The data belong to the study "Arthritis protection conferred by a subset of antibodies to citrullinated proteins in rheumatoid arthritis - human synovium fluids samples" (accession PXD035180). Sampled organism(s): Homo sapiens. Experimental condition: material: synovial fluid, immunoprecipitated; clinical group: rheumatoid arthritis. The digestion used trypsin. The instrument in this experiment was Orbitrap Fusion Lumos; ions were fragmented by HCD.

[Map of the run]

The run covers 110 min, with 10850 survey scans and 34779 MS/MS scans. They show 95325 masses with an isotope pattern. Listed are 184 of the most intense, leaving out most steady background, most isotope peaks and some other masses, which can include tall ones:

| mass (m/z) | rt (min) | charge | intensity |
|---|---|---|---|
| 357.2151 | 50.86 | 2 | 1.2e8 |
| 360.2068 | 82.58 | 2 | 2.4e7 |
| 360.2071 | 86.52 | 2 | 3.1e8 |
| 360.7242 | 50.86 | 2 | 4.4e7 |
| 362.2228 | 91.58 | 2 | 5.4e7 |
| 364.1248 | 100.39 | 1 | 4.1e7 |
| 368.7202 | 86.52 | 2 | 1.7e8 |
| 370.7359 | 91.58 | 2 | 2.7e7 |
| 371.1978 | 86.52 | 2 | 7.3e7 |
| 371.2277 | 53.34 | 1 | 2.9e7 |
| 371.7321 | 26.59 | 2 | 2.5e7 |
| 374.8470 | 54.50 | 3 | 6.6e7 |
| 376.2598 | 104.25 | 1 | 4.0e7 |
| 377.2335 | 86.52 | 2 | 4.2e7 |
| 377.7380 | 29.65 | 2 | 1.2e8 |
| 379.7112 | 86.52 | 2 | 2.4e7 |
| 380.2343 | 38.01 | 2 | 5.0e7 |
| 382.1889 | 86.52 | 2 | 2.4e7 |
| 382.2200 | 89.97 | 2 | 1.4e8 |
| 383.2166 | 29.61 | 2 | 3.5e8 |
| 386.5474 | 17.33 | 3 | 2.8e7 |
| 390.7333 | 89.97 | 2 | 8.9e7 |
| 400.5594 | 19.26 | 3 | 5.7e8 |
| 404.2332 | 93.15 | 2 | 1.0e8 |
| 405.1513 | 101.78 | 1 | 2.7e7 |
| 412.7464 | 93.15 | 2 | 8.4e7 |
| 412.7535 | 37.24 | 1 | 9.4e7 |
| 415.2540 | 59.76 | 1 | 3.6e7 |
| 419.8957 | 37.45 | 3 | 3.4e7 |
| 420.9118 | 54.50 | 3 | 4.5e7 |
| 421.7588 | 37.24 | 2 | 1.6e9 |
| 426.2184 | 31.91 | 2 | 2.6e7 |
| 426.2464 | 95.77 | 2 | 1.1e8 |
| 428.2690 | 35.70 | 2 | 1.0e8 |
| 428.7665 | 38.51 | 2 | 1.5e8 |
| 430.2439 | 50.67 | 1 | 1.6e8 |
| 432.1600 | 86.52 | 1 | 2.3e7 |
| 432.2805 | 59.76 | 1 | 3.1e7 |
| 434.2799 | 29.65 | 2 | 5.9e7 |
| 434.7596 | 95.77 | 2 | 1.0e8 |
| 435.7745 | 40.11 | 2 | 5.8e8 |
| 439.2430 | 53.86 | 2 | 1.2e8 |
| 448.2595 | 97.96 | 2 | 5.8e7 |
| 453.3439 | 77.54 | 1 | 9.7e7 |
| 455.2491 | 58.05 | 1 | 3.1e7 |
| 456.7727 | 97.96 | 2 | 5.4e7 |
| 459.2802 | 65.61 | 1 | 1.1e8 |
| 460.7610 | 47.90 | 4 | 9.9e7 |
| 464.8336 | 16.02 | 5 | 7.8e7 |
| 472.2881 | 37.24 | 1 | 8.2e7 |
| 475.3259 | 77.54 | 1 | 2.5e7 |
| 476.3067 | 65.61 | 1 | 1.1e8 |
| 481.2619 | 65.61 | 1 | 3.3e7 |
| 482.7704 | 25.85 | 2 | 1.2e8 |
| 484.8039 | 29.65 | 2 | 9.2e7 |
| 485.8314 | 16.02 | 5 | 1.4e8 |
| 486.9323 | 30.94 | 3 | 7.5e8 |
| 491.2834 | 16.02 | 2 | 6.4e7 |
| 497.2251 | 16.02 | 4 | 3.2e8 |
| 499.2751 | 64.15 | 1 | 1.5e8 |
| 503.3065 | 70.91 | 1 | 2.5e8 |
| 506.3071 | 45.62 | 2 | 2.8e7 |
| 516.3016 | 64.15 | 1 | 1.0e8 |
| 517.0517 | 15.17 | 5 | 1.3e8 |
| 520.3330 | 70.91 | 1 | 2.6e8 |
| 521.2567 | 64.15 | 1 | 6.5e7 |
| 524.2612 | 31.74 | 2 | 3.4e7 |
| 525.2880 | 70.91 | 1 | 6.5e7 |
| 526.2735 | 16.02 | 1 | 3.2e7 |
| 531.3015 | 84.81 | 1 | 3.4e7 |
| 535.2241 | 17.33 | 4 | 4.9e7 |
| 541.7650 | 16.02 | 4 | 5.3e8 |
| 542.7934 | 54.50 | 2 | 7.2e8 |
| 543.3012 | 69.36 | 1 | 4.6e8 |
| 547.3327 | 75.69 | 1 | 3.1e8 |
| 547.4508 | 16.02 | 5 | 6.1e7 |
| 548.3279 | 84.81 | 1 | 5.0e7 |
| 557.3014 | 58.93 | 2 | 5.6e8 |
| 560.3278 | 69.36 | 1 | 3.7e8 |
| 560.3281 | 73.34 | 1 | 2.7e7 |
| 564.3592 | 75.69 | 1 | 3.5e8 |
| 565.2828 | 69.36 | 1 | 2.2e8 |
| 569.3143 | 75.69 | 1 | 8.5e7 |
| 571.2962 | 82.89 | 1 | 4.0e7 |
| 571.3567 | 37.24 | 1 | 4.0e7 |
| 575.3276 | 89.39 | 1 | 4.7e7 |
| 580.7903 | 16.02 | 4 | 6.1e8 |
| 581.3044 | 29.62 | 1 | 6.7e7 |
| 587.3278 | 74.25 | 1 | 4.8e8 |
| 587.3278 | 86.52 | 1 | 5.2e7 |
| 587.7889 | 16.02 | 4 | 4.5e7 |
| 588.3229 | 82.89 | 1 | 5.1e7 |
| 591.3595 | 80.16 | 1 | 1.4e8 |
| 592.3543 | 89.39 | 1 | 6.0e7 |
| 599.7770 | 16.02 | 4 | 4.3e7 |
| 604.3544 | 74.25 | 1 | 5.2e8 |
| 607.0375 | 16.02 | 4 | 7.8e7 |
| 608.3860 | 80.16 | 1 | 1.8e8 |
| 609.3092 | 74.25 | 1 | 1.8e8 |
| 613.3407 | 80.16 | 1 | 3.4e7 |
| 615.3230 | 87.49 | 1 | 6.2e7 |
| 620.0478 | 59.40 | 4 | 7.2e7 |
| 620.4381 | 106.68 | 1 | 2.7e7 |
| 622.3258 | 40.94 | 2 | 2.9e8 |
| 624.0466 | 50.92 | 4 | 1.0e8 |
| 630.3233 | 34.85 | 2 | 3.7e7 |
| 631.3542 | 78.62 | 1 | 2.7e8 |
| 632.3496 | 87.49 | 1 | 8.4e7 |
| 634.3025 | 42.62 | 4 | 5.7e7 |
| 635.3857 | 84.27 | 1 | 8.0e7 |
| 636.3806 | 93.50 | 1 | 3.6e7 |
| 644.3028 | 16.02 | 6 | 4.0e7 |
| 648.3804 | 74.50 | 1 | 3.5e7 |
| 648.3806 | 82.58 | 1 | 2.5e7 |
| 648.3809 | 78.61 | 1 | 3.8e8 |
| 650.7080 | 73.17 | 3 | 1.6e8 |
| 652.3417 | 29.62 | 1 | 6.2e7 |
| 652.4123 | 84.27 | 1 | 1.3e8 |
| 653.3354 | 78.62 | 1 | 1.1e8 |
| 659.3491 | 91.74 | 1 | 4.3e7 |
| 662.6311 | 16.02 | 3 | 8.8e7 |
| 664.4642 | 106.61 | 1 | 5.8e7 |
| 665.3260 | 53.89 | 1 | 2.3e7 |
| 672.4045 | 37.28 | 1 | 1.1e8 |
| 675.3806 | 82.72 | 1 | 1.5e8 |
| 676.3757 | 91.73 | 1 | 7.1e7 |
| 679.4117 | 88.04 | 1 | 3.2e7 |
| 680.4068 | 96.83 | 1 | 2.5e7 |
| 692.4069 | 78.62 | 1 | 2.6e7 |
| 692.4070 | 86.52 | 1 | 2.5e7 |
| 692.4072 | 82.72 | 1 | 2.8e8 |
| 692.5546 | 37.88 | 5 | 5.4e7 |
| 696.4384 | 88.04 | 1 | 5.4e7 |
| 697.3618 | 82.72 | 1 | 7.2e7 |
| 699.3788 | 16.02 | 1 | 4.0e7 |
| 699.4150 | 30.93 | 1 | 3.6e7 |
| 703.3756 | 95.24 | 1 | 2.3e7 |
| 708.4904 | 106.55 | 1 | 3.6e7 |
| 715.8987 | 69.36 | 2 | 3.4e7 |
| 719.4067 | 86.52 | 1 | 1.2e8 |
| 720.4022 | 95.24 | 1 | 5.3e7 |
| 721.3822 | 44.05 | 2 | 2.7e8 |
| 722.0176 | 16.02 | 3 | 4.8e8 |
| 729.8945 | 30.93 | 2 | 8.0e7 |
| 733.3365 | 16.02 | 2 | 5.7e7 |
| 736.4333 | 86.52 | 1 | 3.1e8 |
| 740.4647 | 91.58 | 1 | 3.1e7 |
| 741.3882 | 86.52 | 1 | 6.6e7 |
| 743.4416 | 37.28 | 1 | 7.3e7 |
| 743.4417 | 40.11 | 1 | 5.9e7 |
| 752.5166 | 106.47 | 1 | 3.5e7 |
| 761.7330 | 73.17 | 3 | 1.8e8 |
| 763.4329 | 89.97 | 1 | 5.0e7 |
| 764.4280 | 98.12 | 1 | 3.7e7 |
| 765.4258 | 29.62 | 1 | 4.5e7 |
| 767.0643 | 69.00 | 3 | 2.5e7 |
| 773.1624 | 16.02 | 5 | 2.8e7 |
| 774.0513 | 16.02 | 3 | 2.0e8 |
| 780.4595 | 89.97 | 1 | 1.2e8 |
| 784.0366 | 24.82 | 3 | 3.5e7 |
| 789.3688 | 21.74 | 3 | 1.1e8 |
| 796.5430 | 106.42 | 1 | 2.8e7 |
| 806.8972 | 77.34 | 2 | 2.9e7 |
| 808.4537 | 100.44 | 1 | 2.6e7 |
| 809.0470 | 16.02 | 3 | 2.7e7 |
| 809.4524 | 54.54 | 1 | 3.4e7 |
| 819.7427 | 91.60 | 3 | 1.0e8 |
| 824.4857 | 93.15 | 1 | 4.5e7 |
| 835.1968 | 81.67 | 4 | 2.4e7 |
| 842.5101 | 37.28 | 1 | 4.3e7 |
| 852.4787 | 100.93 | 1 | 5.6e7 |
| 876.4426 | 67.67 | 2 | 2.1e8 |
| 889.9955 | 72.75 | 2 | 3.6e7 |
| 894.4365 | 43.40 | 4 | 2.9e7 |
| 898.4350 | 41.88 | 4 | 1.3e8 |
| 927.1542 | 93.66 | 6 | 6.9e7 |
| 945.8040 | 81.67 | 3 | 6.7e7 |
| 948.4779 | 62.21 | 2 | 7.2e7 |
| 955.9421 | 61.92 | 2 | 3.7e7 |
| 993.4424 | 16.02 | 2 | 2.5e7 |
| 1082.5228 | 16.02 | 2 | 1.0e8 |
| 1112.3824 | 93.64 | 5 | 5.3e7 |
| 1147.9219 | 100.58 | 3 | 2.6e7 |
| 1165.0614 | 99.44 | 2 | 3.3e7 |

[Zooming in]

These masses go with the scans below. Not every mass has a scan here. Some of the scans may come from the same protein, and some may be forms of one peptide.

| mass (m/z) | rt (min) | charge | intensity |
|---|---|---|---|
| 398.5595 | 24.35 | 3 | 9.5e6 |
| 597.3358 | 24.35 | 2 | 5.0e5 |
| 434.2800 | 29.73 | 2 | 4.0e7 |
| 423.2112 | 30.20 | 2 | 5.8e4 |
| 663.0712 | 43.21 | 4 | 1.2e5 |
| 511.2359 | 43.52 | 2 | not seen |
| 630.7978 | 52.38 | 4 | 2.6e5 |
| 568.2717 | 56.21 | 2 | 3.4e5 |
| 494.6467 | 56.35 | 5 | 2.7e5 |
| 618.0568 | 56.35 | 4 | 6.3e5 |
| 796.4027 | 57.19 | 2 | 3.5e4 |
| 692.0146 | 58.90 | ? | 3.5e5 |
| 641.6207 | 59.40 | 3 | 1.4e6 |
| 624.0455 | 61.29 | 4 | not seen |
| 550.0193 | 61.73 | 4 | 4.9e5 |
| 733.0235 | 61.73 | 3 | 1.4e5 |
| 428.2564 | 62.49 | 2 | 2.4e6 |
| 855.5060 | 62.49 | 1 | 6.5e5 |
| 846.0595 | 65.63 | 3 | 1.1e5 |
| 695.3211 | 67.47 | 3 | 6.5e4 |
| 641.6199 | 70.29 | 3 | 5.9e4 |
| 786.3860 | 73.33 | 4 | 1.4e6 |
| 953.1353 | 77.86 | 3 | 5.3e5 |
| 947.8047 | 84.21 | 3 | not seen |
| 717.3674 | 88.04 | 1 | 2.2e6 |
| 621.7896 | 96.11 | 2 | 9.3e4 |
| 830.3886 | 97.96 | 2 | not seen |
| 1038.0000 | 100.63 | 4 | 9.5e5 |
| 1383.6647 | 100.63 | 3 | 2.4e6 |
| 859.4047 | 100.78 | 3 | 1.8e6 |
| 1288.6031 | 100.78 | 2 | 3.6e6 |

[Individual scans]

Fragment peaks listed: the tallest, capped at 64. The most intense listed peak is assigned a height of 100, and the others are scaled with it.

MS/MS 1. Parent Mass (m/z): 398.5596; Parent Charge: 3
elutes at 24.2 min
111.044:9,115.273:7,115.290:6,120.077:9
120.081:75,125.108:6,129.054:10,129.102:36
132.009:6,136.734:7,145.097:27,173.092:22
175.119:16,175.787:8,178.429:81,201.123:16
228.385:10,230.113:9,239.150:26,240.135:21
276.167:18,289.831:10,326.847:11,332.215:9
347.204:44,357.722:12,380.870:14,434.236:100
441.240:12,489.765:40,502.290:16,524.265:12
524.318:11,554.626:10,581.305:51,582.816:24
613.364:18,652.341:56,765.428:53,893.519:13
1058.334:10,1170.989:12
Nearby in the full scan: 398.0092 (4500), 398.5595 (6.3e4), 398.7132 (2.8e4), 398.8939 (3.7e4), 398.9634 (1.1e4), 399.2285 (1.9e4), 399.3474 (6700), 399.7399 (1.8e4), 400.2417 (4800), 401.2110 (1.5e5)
Rank 1: ATQKIAFSATR
Estimated confidence: almost certain
Peak labels:
- 175.119: y1
- 276.167: y2
- 347.204: y3
- 434.236: y4
- 581.305: y5
- 652.341: y6
- 765.428: y7
- 893.519: y8
- 173.092: b2
- 613.364: b6
- 502.290: y9-H2O 2+
- 524.318: b5-H2O
- 145.097: a2
- 230.113: int TQ
- 120.081: imm F

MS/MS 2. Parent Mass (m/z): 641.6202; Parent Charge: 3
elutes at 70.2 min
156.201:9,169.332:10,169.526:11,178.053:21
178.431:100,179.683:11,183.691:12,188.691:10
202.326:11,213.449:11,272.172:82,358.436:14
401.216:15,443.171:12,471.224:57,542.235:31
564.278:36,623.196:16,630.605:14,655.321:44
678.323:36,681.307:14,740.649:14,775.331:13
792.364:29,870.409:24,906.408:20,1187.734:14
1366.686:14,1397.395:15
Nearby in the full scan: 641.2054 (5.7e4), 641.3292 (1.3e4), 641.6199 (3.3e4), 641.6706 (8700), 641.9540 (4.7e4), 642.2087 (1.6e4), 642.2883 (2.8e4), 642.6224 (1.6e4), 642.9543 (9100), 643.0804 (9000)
Rank 1: [Carbamyl]-FDHVITNM[Oxidation]NNNYEPR
Estimated confidence: highly likely
Peak labels:
- 272.172: y2
- 401.216: y3
- 564.278: y4
- 678.323: y5
- 792.364: y6
- 906.408: y7
- 443.171: b3
- 542.235: b4
- 655.321: b5
- 870.409: b7
- 775.331: y6-NH3

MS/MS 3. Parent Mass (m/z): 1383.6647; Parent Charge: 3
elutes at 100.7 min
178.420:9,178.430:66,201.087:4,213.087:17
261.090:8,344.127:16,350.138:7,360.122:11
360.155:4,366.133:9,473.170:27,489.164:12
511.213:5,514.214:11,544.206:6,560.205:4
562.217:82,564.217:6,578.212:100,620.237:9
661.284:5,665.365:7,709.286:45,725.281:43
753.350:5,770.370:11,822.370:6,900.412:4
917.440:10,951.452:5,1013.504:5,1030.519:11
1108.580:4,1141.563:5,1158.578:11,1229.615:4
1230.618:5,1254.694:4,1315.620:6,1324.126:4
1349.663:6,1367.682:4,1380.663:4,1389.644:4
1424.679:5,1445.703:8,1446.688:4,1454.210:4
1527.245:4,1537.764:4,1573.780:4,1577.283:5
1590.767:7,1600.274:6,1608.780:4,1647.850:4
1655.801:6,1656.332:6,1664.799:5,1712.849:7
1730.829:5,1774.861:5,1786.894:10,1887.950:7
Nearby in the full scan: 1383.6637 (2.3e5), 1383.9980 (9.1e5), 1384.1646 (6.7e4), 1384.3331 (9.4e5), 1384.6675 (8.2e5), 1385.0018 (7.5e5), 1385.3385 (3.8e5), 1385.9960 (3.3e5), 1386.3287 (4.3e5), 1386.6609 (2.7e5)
Rank 1: LEQGENVFLQATDKNSLLGMEGANSIFSGFLLFPDM[Oxidation]EA
Estimated confidence: highly likely
Peak labels:
- 366.133: y3
- 578.212: y5
- 725.281: y6
- 951.452: y8
- 1389.644: y12
- 770.370: b7
- 917.440: b8
- 1030.519: b9
- 1158.578: b10
- 1229.615: b11
- 1445.703: b13
- 1573.780: b14
- 1774.861: b16
- 1887.950: b17
- 1324.126: b25 2+
- 1380.663: b26 2+
- 1454.210: b27 2+
- 1656.332: b31 2+
- 1712.849: b32 2+
- 201.087: y2-H2O
- 514.214: y5-CH4SO
- 560.205: y5-H2O
- 661.284: y6-CH4SO
- 1730.829: y32-H2O 2+
- 753.350: b7-NH3
- 900.412: b8-NH3
- 1013.504: b9-NH3
- 1141.563: b10-NH3
- 1315.620: b25-NH3 2+
- 1590.767: b30-H2O 2+
- 213.087: int PD
- 261.090: int ME
- 360.122: int PDM[Oxidation]
- 360.155: int FPD
- 489.164: int PDM[Oxidation]E
- 1230.618: b11 iso1

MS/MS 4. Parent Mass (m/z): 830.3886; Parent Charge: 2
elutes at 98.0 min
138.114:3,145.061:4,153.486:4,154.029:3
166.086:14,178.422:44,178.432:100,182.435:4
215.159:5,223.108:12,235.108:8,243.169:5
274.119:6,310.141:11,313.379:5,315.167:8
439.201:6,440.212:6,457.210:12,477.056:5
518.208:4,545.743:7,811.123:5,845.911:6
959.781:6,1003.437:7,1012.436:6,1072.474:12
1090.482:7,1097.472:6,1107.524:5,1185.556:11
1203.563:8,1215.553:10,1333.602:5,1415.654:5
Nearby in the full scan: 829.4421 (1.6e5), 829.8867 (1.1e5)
Rank 1: NSLLGM[Oxidation]EGANSIFSGF
Estimated confidence: highly likely
Peak labels:
- 166.086: y1
- 223.108: y2
- 310.141: y3
- 457.210: y4
- 315.167: b3
- 1003.437: b10
- 1090.482: b11
- 1203.563: b12
- 439.201: y4-H2O
- 1072.474: b11-H2O
- 1185.556: b12-H2O
- 1333.602: b13-NH3

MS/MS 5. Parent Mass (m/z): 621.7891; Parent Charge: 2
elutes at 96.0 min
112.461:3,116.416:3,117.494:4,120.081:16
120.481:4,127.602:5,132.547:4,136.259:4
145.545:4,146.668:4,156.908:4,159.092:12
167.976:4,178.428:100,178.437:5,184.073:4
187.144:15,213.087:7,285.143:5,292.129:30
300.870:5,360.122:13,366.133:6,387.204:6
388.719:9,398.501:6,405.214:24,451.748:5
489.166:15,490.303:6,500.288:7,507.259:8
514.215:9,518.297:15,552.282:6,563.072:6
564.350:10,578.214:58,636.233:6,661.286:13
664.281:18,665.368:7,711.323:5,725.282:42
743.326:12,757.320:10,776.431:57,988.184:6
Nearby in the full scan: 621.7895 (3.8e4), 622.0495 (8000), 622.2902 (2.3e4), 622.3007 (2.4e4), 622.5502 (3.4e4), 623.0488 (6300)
Against scan 3, this peptide measures about 2906.41 Da lighter. The peaks in common include scan 3's y3, y5 and y6.
Rank 1: SGFLLFPDM[Oxidation]EA
Estimated confidence: almost certain
Peak labels:
- 366.133: y3
- 578.214: y5
- 725.282: y6
- 292.129: b3
- 405.214: b4
- 518.297: b5
- 665.368: b6
- 514.215: y5-CH4SO
- 661.286: y6-CH4SO
- 387.204: b4-H2O
- 500.288: b5-H2O
- 490.303: a5
- 360.122: int PDM[Oxidation]
- 489.166: int PDM[Oxidation]E
- 120.081: imm F

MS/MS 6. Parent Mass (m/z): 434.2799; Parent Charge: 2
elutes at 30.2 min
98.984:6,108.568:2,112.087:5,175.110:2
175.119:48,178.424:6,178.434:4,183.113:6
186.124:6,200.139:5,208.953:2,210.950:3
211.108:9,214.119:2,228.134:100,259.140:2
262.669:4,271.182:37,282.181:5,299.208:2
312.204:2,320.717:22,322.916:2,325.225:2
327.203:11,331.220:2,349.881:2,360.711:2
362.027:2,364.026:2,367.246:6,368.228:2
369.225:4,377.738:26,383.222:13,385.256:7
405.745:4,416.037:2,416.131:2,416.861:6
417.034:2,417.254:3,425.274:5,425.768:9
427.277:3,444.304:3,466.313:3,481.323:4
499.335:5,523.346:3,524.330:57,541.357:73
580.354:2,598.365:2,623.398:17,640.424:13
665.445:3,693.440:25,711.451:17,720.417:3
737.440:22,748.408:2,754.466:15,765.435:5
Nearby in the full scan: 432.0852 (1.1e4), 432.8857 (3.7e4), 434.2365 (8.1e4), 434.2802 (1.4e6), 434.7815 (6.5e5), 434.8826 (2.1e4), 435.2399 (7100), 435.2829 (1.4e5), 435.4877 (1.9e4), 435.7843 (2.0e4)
Rank 1: INVPLRR
Estimated confidence: almost certain
Peak labels:
- 175.119: y1
- 331.220: y2
- 444.304: y3
- 541.357: y4
- 271.182: y4 2+
- 640.424: y5
- 320.717: y5 2+
- 754.466: y6
- 377.738: y6 2+
- 228.134: b2
- 327.203: b3
- 693.440: b6
- 427.277: y3-NH3
- 523.346: y4-H2O
- 524.330: y4-NH3
- 262.669: y4-NH3 2+
- 623.398: y5-NH3
- 312.204: y5-NH3 2+
- 737.440: y6-NH3
- 369.225: y6-NH3 2+
- 211.108: b2-NH3
- 200.139: a2
- 299.208: a3
- 665.445: a6
- 425.274: parent-H2O 2+
- 425.768: parent-NH3 2+
- 186.124: int NV-CO
- 214.119: int NV
- 367.246: int PLR
- 466.313: int VPLR
- 112.087: imm R-NH3

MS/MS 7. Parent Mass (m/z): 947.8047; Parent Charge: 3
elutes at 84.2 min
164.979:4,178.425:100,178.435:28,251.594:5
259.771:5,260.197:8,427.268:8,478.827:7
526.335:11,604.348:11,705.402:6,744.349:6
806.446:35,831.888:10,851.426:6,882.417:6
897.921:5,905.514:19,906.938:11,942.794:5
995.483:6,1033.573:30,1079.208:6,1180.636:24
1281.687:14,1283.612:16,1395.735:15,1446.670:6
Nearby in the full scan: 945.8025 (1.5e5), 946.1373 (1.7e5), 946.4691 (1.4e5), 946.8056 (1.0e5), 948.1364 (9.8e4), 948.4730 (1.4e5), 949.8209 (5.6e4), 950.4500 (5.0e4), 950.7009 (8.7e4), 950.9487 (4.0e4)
Rank 1: AQKVVTFC[Carbamidomethyl]DYAYNTFQVTTGGMVLK
Estimated confidence: almost certain
Peak labels:
- 260.197: y2
- 604.348: y6
- 705.402: y7
- 806.446: y8
- 905.514: y9
- 1033.573: y10
- 1180.636: y11
- 1281.687: y12
- 1395.735: y13
- 427.268: b4
- 526.335: b5
- 1283.612: b11
- 1446.670: b12

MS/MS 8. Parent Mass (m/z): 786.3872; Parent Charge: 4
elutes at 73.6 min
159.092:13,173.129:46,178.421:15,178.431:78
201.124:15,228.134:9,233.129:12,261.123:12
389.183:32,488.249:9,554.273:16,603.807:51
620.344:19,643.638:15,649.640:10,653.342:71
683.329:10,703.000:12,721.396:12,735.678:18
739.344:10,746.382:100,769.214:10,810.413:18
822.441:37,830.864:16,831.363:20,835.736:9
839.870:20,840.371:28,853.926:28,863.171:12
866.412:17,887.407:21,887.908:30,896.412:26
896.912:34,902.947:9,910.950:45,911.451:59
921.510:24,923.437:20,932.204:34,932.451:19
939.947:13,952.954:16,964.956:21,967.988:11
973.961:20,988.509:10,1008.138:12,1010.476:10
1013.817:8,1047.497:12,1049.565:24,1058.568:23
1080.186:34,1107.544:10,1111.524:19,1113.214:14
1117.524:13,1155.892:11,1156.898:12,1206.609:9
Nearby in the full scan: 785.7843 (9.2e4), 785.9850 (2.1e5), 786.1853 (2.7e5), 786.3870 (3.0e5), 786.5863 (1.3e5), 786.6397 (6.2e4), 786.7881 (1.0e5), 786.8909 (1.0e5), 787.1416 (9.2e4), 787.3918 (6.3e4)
Rank 1: ERAQKVVTFC[Carbamidomethyl]DYAYNTFQVTTGGM[Oxidation]VLK
Estimated confidence: highly likely
Peak labels:
- 620.344: y6
- 721.396: y7
- 822.441: y8
- 921.510: y9
- 1049.565: y10
- 866.412: b14 2+
- 923.437: b15 2+
- 973.961: b16 2+
- 649.640: b16 3+
- 1047.497: b17 2+
- 1111.524: b18 2+
- 964.956: b16-H2O 2+

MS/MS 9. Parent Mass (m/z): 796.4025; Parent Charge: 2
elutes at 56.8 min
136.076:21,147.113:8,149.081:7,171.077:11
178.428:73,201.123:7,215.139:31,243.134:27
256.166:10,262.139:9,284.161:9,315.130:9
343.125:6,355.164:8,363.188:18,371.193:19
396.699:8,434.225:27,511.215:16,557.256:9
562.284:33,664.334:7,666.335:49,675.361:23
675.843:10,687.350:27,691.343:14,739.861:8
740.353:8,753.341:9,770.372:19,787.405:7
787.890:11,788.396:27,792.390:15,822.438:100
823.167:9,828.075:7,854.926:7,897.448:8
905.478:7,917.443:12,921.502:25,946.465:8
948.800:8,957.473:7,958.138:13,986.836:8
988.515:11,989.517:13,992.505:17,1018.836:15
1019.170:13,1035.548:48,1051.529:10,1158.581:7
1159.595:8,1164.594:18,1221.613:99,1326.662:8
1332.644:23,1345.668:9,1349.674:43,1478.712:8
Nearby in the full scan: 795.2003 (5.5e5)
Compared with scan 3, the neutral mass is about 2557.18 Da lighter. The peaks in common include that scan's b7, b8 and b10.
Rank 1: LEQGENVFLQATDK
Estimated confidence: almost certain
Peak labels:
- 147.113: y1
- 262.139: y2
- 363.188: y3
- 434.225: y4
- 562.284: y5
- 822.438: y7
- 921.502: y8
- 1035.548: y9
- 1164.594: y10
- 1221.613: y11
- 1349.674: y12
- 1478.712: y13
- 739.861: y13 2+
- 243.134: b2
- 371.193: b3
- 557.256: b5
- 770.372: b7
- 917.443: b8
- 1158.581: b10
- 1332.644: y12-NH3
- 666.335: y12-H2O 2+
- 753.341: b7-NH3
- 215.139: a2
- 787.405: parent-H2O 2+
- 787.890: parent-NH3 2+
- 315.130: int EQG

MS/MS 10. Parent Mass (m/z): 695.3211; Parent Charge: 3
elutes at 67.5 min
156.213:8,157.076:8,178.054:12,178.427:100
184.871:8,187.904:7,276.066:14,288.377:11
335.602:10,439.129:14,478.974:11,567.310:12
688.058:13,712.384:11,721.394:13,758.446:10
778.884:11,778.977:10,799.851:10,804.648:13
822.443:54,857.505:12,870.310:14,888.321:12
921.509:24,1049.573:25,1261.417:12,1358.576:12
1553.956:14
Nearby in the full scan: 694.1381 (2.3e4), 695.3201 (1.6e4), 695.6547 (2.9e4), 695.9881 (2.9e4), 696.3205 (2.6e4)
Relative to scan 8, this peptide measures about 1058.58 Da lighter. Shared peaks include scan 8's y7, y8, y9 and y10.
Rank 1: C[Carbamidomethyl]DYAYNTFQVTTGGM[Oxidation]VLK
Estimated confidence: highly likely
Peak labels:
- 721.394: y7
- 822.443: y8
- 921.509: y9
- 1049.573: y10
- 276.066: b2
- 439.129: b3
- 888.321: b7
- 758.446: y8-CH4SO
- 870.310: b7-H2O

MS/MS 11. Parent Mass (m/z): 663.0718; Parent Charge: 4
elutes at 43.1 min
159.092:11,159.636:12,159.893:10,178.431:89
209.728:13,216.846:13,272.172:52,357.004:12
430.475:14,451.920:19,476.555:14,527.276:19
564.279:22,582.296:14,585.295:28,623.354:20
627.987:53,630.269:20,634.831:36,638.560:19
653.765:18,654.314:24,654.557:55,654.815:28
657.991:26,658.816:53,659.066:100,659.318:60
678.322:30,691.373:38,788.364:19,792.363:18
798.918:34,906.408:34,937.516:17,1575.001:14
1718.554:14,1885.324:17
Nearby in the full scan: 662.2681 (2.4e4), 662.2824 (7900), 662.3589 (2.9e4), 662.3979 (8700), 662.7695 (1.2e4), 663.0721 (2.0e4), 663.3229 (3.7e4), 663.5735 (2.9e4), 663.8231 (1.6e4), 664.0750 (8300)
Against scan 2, the neutral mass is about 726.42 Da heavier. Shared peaks include that scan's y2, y4, y5, y6 and y7.
Rank 1: RDQTIRFDHVITNM[Oxidation]NNNYEPR
Estimated confidence: highly likely
Peak labels:
- 272.172: y2
- 564.279: y4
- 678.322: y5
- 792.363: y6
- 906.408: y7
- 585.295: b9 2+
- 634.831: b10 2+
- 691.373: b11 2+
- 798.918: b13 2+
- 657.991: b16 3+
- 658.816: parent-NH3 4+
- 659.066: parent-NH3 4+ iso1
- 659.318: parent-NH3 4+ iso2

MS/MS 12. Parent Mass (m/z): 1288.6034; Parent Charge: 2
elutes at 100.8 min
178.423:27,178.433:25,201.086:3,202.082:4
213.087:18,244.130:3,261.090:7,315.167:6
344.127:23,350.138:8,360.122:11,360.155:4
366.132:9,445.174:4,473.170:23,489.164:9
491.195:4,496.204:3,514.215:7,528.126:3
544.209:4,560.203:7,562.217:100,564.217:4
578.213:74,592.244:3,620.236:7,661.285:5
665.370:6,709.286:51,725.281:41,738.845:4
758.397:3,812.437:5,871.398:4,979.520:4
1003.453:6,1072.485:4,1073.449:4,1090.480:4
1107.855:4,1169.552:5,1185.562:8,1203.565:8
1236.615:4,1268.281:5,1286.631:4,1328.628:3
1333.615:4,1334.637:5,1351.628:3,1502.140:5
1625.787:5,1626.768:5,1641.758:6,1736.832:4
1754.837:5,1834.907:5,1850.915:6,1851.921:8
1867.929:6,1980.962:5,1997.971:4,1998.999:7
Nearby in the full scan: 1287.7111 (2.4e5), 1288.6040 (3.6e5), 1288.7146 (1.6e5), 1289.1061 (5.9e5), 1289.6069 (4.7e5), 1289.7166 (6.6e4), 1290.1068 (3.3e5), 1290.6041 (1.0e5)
Relative to scan 4, this peptide measures about 916.43 Da heavier. Recurring here: that scan's b3, b10, b11 and b12.
Rank 1: NSLLGM[Oxidation]EGANSIFSGFLLFPDMEA
Estimated confidence: highly likely
Peak labels:
- 350.138: y3
- 562.217: y5
- 709.286: y6
- 202.082: b2
- 315.167: b3
- 1003.453: b10
- 1090.480: b11
- 1203.565: b12
- 1641.758: b16
- 1754.837: b17
- 1867.929: b18
- 201.086: y2-H2O
- 544.209: y5-H2O
- 871.398: b9-H2O
- 1073.449: b11-NH3
- 1185.562: b12-H2O
- 1286.631: b13-CH4SO
- 1333.615: b13-NH3
- 1736.832: b17-H2O
- 1850.915: b18-NH3
- 1997.971: b19-NH3
- 344.127: int PDM
- 360.155: int FPD
- 473.170: int PDME
- 491.195: int FPDM
- 1851.921: b18-NH3 iso1

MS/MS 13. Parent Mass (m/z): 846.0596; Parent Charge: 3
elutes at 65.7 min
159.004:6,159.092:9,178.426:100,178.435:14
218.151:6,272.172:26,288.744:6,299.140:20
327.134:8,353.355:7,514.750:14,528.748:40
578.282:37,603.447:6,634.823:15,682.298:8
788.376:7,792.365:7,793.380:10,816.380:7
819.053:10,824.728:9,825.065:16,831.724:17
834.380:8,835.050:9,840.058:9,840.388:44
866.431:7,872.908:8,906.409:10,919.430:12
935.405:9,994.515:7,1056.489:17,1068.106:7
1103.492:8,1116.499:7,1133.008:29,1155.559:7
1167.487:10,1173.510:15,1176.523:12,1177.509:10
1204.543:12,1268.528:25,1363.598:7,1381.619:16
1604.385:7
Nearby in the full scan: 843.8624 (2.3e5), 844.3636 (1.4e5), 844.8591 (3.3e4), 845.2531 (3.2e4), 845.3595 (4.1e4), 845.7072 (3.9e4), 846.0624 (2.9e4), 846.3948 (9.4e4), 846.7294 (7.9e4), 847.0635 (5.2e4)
Rank 1: no reliable match

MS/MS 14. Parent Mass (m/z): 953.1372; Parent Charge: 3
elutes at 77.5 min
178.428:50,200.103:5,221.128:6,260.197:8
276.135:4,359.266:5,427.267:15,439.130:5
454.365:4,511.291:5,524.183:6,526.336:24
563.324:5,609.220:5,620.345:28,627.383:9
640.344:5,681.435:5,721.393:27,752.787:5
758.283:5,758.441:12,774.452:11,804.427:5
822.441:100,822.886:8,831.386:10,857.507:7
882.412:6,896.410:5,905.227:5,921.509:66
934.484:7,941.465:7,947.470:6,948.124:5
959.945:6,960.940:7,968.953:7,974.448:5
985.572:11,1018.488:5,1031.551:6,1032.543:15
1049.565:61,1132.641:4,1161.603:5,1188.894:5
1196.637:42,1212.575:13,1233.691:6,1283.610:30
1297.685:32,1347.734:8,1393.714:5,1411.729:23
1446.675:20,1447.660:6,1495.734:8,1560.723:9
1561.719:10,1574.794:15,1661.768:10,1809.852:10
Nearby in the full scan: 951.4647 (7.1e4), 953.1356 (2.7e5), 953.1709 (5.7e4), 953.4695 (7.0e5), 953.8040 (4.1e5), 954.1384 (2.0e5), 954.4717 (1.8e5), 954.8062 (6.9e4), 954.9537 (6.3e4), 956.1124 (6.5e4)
Relative to scan 7, the neutral mass is about 16.00 Da heavier. The peaks in common include scan 7's b4, b5, b11, b12 and y2. Moved by the same mass: that scan's y6 to 620.345, y7 to 721.393, y8 to 822.441, y9 to 921.509, y10 to 1049.565.
Rank 1: AQKVVTFC[Carbamidomethyl]DYAYNTFQVTTGGM[Oxidation]VLK
Estimated confidence: almost certain
Peak labels:
- 260.197: y2
- 359.266: y3
- 563.324: y5
- 620.345: y6
- 721.393: y7
- 822.441: y8
- 921.509: y9
- 1049.565: y10
- 1196.637: y11
- 1297.685: y12
- 1411.729: y13
- 1574.794: y14
- 200.103: b2
- 427.267: b4
- 526.336: b5
- 627.383: b6
- 774.452: b7
- 934.484: b8
- 1212.575: b10
- 1283.610: b11
- 1446.675: b12
- 1560.723: b13
- 1661.768: b14
- 831.386: b14 2+
- 968.953: b16 2+
- 1018.488: b17 2+
- 758.441: y8-CH4SO
- 804.427: y8-H2O
- 857.507: y9-CH4SO
- 985.572: y10-CH4SO
- 1031.551: y10-H2O
- 1032.543: y10-NH3
- 1132.641: y11-CH4SO
- 1233.691: y12-CH4SO
- 640.344: y12-H2O 2+
- 1347.734: y13-CH4SO
- 1393.714: y13-H2O
- 896.410: b15-NH3 2+
- 959.945: b16-H2O 2+
- 947.470: parent-NH3 3+
- 276.135: int FQ
- 439.130: int C[Carbamidomethyl]DY
- 524.183: int TFC[Carbamidomethyl]D
- 1561.719: b13 iso1

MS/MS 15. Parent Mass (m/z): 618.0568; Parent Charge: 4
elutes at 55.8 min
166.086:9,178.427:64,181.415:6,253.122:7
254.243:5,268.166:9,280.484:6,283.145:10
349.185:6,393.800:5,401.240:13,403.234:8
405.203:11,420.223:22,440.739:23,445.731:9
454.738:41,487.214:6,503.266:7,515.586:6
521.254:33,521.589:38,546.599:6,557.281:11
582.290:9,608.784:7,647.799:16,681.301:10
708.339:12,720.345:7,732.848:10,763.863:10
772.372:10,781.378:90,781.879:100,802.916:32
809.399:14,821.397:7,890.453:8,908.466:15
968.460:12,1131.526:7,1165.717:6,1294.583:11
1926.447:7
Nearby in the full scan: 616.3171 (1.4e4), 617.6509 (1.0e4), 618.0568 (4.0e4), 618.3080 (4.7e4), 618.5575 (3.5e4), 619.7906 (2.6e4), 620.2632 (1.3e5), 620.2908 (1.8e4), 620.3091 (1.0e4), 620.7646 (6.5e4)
Rank 1: SGKFTC[Carbamidomethyl]KVPGLYYFTYHASSR
Estimated confidence: almost certain
Peak labels:
- 349.185: y3
- 557.281: y5
- 720.345: y6
- 821.397: y7
- 968.460: y8
- 1131.526: y9
- 1294.583: y10
- 647.799: y10 2+
- 732.848: y12 2+
- 781.378: y13 2+
- 521.254: y13 3+
- 420.223: b4
- 681.301: b6
- 809.399: b7
- 405.203: b7 2+
- 908.466: b8
- 454.738: b8 2+
- 503.266: b9 2+
- 772.372: y13-H2O 2+
- 890.453: b8-H2O
- 445.731: b8-H2O 2+
- 268.166: int PGL
- 521.589: y13 3+ iso1
- 781.879: y13 2+ iso1

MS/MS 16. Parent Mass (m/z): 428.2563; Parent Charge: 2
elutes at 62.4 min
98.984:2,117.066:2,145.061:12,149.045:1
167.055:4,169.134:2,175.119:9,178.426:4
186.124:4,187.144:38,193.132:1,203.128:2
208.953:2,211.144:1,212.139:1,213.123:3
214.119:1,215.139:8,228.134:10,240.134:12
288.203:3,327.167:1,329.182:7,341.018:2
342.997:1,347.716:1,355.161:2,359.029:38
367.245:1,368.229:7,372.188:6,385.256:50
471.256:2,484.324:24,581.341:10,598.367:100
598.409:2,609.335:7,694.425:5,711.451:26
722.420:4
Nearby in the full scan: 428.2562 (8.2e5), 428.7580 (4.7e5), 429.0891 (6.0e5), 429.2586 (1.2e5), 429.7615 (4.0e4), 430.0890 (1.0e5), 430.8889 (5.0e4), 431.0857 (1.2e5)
Rank 1: [Carbamyl]-TINVPLR
Estimated confidence: highly likely
Peak labels:
- 175.119: y1
- 288.203: y2
- 385.256: y3
- 484.324: y4
- 598.367: y5
- 711.451: y6
- 145.061: b1
- 372.188: b3
- 471.256: b4
- 367.245: y3-H2O
- 368.229: y3-NH3
- 581.341: y5-NH3
- 694.425: y6-NH3
- 347.716: y6-NH3 2+
- 240.134: b2-H2O
- 355.161: b3-NH3
- 117.066: a1
- 186.124: int NV-CO
- 211.144: int PL
- 214.119: int NV
- 228.134: int IN

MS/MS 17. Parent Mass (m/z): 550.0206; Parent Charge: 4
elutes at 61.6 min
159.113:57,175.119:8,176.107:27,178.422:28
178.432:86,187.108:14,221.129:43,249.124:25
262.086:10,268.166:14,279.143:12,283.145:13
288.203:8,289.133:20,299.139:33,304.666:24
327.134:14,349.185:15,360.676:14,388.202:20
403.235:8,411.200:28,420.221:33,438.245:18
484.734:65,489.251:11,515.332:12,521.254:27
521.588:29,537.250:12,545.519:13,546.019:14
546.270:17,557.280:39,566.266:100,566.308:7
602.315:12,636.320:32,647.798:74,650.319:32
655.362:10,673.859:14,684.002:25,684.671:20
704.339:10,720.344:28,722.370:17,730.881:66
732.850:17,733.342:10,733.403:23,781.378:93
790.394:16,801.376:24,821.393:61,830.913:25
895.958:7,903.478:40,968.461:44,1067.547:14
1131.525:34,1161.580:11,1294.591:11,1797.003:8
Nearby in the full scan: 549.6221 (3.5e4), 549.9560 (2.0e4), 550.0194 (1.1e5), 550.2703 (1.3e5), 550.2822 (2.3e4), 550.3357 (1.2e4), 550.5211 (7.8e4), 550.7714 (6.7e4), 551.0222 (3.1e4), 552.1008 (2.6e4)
Compared with scan 15, the neutral mass is about 272.14 Da lighter. Shared peaks include scan 15's y7, y8, y9, y10, y10 2+, y12 2+, y13 2+ and y13 3+. Shifted by that mass: scan 15's b7 to 537.250 (b4 here), b8 to 636.320 (b5 here).
Rank 1: FTC[Carbamidomethyl]KVPGLYYFTYHASSR
Estimated confidence: almost certain
Peak labels:
- 175.119: y1
- 349.185: y3
- 420.221: y4
- 557.280: y5
- 279.143: y5 2+
- 720.344: y6
- 360.676: y6 2+
- 821.393: y7
- 411.200: y7 2+
- 968.461: y8
- 484.734: y8 2+
- 1131.525: y9
- 566.266: y9 2+
- 1294.591: y10
- 647.798: y10 2+
- 704.339: y11 2+
- 732.850: y12 2+
- 781.378: y13 2+
- 521.254: y13 3+
- 830.913: y14 2+
- 650.319: y16 3+
- 684.002: y17 3+
- 249.124: b2
- 537.250: b4
- 636.320: b5
- 790.394: b7
- 903.478: b8
- 221.129: a2
- 545.519: parent-H2O 4+
- 262.086: int TC[Carbamidomethyl]
- 268.166: int PGL
- 289.133: int C[Carbamidomethyl]K
- 299.139: int YY-CO
- 327.134: int YY
- 388.202: int C[Carbamidomethyl]KV
- 489.251: int TC[Carbamidomethyl]KV
- 521.588: y13 3+ iso1

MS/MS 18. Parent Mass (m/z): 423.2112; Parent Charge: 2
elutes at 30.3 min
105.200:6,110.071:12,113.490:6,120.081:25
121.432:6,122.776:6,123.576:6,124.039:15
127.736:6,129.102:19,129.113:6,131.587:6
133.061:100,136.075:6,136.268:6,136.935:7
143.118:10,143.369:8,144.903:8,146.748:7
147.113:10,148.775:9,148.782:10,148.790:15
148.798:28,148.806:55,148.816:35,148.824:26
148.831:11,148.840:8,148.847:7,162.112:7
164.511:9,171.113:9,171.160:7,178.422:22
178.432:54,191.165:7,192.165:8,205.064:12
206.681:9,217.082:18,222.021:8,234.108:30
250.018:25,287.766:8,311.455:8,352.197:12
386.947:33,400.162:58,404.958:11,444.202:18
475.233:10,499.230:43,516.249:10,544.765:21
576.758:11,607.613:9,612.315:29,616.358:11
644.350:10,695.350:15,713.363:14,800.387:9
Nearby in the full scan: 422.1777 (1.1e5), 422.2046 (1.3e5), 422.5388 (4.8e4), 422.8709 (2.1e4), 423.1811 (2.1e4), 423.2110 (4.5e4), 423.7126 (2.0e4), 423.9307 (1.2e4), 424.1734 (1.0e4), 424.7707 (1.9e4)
Rank 1: FDHVITN
Estimated confidence: highly likely
Peak labels:
- 133.061: y1
- 234.108: y2
- 400.162: b3
- 499.230: b4
- 612.315: b5
- 713.363: b6
- 217.082: y2-NH3
- 695.350: b6-H2O
- 110.071: imm H
- 120.081: imm F

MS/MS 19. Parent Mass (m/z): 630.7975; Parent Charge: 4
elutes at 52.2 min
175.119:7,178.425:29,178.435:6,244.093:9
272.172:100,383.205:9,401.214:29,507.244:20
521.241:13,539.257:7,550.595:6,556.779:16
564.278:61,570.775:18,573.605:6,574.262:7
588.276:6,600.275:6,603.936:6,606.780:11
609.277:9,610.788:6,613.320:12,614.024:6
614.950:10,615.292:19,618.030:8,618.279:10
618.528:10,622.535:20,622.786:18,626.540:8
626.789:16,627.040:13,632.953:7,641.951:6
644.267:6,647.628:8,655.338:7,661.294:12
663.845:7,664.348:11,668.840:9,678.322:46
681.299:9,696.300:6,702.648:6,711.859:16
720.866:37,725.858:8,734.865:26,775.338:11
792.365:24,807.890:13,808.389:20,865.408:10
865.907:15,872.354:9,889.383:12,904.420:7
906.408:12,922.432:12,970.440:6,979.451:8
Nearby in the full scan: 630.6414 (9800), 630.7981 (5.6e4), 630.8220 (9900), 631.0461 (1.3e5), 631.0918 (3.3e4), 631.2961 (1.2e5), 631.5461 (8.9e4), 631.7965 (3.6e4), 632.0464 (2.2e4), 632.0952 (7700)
Rank 1: no peptide assigned

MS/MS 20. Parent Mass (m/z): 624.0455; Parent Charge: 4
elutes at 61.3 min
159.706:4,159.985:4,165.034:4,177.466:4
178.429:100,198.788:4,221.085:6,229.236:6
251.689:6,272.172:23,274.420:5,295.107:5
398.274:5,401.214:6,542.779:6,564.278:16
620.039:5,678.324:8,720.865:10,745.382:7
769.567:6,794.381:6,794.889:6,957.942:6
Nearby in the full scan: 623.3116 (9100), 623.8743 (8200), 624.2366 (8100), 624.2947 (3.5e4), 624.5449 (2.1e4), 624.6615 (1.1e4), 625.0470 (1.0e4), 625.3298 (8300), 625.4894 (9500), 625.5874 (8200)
Relative to scan 11, this peptide measures about 156.11 Da lighter. Shared peaks include that scan's y2, y4 and y5. Moved by the same mass, divided by the ion's charge: that scan's b13 2+ to 720.865 (b12 2+ here).
Rank 1: DQTIRFDHVITNM[Oxidation]NNNYEPR
Estimated confidence: highly likely
Peak labels:
- 272.172: y2
- 401.214: y3
- 564.278: y4
- 678.324: y5
- 720.865: b12 2+
- 794.381: b13 2+
- 794.889: b13 2+ iso1

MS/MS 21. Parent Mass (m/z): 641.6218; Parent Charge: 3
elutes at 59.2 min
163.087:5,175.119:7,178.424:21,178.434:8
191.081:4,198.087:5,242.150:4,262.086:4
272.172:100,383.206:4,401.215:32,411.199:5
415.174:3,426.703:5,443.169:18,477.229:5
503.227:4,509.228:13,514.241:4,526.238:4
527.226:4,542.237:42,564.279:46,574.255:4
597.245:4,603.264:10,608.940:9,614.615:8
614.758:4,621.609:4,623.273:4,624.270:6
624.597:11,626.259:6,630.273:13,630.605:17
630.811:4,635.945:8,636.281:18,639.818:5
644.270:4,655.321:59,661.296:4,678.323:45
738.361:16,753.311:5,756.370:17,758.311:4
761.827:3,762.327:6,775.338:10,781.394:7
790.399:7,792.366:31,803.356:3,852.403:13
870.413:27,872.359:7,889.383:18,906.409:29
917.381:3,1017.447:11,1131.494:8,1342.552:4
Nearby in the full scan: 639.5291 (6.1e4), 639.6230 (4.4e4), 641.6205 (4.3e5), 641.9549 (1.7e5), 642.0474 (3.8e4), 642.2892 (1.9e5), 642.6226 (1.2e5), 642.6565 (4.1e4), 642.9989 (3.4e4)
The same precursor as scan 2, but 11 min earlier. Recurring here: scan 2's b5, b7, y2, y3, y4, y5, y6 and y7.
Rank 1: [Carbamyl]-FDHVITNM[Oxidation]NNNYEPR
Estimated confidence: highly likely
Peak labels:
- 175.119: y1
- 272.172: y2
- 401.215: y3
- 564.279: y4
- 678.323: y5
- 792.366: y6
- 906.409: y7
- 527.226: y8 2+
- 191.081: b1
- 443.169: b3
- 542.237: b4
- 655.321: b5
- 756.370: b6
- 870.413: b7
- 1017.447: b8
- 509.228: b8 2+
- 1131.494: b9
- 623.273: b10 2+
- 761.827: b12 2+
- 383.206: y3-H2O
- 661.296: y5-NH3
- 775.338: y6-NH3
- 889.383: y7-NH3
- 626.259: y10-NH3 2+
- 738.361: b6-H2O
- 852.403: b7-H2O
- 426.703: b7-H2O 2+
- 614.758: b10-NH3 2+
- 1342.552: b11-NH3
- 753.311: b12-NH3 2+
- 163.087: a1
- 415.174: a3
- 514.241: a4
- 635.945: parent-NH3 3+
- 262.086: int NM[Oxidation]
- 762.327: b12 2+ iso1

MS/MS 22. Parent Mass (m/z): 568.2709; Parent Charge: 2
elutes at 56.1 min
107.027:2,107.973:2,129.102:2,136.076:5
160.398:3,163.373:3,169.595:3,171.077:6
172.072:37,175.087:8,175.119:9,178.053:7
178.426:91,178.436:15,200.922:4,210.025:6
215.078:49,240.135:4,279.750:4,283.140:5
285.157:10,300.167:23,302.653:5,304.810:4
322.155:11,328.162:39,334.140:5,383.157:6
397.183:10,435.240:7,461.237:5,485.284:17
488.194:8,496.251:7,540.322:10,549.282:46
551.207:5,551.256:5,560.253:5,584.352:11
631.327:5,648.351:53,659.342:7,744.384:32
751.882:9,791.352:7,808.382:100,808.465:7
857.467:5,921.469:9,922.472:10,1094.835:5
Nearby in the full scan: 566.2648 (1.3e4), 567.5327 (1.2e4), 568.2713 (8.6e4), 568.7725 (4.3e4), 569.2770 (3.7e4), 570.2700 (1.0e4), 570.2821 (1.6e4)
Rank 1: [Carbamyl]-GNLC[Carbamidomethyl]VNLM[Oxidation]R
Estimated confidence: highly likely
Peak labels:
- 175.119: y1
- 322.155: y2
- 435.240: y3
- 549.282: y4
- 648.351: y5
- 808.382: y6
- 921.469: y7
- 461.237: y7 2+
- 215.078: b2
- 328.162: b3
- 488.194: b4
- 485.284: y4-CH4SO
- 584.352: y5-CH4SO
- 631.327: y5-NH3
- 744.384: y6-CH4SO
- 791.352: y6-NH3
- 857.467: y7-CH4SO
- 300.167: a3
- 922.472: y7 iso1

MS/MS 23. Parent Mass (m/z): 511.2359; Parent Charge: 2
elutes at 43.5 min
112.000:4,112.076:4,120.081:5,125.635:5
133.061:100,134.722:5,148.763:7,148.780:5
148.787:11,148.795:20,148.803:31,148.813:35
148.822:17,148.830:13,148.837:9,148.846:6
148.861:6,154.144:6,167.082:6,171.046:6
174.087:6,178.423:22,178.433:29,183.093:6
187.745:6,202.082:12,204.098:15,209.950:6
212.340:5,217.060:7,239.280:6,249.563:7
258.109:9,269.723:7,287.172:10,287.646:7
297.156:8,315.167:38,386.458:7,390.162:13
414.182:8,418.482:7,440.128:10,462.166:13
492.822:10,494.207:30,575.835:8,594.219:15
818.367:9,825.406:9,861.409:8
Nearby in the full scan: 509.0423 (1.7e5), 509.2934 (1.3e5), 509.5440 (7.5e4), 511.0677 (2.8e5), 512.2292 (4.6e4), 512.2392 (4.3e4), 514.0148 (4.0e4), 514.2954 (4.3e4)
Rank 1: NSLLGM[Oxidation]EGAN
Estimated confidence: almost certain
Peak labels:
- 133.061: y1
- 204.098: y2
- 390.162: y4
- 594.219: y6
- 202.082: b2
- 315.167: b3
- 818.367: b8
- 297.156: b3-H2O
- 825.406: b9-CH4SO
- 174.087: a2
- 287.172: a3
- 258.109: int EGA

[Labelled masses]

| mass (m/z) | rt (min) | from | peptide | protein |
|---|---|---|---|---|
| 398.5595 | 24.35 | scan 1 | ATQKIAFSATR | C1QB |
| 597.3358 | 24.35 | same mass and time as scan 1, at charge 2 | ATQKIAFSATR | C1QB |
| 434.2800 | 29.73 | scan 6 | INVPLRR | C1QB |
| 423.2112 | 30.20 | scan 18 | FDHVITN | C1QB |
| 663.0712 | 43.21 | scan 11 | RDQTIRFDHVITNM[Oxidation]NNNYEPR | C1QB |
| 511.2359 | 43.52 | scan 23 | NSLLGM[Oxidation]EGAN | C1QB |
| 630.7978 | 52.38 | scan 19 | unassigned | - |
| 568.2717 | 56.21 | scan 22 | [Carbamyl]-GNLC[Carbamidomethyl]VNLM[Oxidation]R | C1QB |
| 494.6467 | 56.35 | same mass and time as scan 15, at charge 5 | SGKFTC[Carbamidomethyl]KVPGLYYFTYHASSR | C1QB |
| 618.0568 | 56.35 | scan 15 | SGKFTC[Carbamidomethyl]KVPGLYYFTYHASSR | C1QB |
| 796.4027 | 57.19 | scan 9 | LEQGENVFLQATDK | C1QB |
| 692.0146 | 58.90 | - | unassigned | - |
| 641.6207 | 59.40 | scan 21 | [Carbamyl]-FDHVITNM[Oxidation]NNNYEPR | C1QB |
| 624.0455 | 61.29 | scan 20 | DQTIRFDHVITNM[Oxidation]NNNYEPR | C1QB |
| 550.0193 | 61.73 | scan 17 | FTC[Carbamidomethyl]KVPGLYYFTYHASSR | C1QB |
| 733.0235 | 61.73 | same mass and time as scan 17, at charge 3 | FTC[Carbamidomethyl]KVPGLYYFTYHASSR | C1QB |
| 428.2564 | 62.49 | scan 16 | [Carbamyl]-TINVPLR | C1QB |
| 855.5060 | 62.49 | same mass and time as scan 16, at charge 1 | [Carbamyl]-TINVPLR | C1QB |
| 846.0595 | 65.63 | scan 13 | unassigned | - |
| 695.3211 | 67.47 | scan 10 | C[Carbamidomethyl]DYAYNTFQVTTGGM[Oxidation]VLK | C1QB |
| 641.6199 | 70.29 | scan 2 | [Carbamyl]-FDHVITNM[Oxidation]NNNYEPR | C1QB |
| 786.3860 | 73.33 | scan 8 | ERAQKVVTFC[Carbamidomethyl]DYAYNTFQVTTGGM[Oxidation]VLK | C1QB |
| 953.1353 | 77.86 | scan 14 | AQKVVTFC[Carbamidomethyl]DYAYNTFQVTTGGM[Oxidation]VLK | C1QB |
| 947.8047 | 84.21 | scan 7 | AQKVVTFC[Carbamidomethyl]DYAYNTFQVTTGGMVLK | C1QB |
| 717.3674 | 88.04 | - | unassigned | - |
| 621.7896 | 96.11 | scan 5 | SGFLLFPDM[Oxidation]EA | C1QB |
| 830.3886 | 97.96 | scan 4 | NSLLGM[Oxidation]EGANSIFSGF | C1QB |
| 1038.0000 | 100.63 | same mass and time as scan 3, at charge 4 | LEQGENVFLQATDKNSLLGMEGANSIFSGFLLFPDM[Oxidation]EA | C1QB |
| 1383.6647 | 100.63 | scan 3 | LEQGENVFLQATDKNSLLGMEGANSIFSGFLLFPDM[Oxidation]EA | C1QB |
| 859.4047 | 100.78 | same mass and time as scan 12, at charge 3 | NSLLGM[Oxidation]EGANSIFSGFLLFPDMEA | C1QB |
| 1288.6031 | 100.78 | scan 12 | NSLLGM[Oxidation]EGANSIFSGFLLFPDMEA | C1QB |

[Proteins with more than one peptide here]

- Scans 1, 2, 3, 4, 5, 6, 7, 8, 9, 10, 11, 12, 14, 15, 16, 17, 18, 20, 21, 22 and 23: 19 peptides of Complement C1q subcomponent subunit B (C1QB, P02746). These scans cover residues 118-186 and 189-253 of its 253 residues.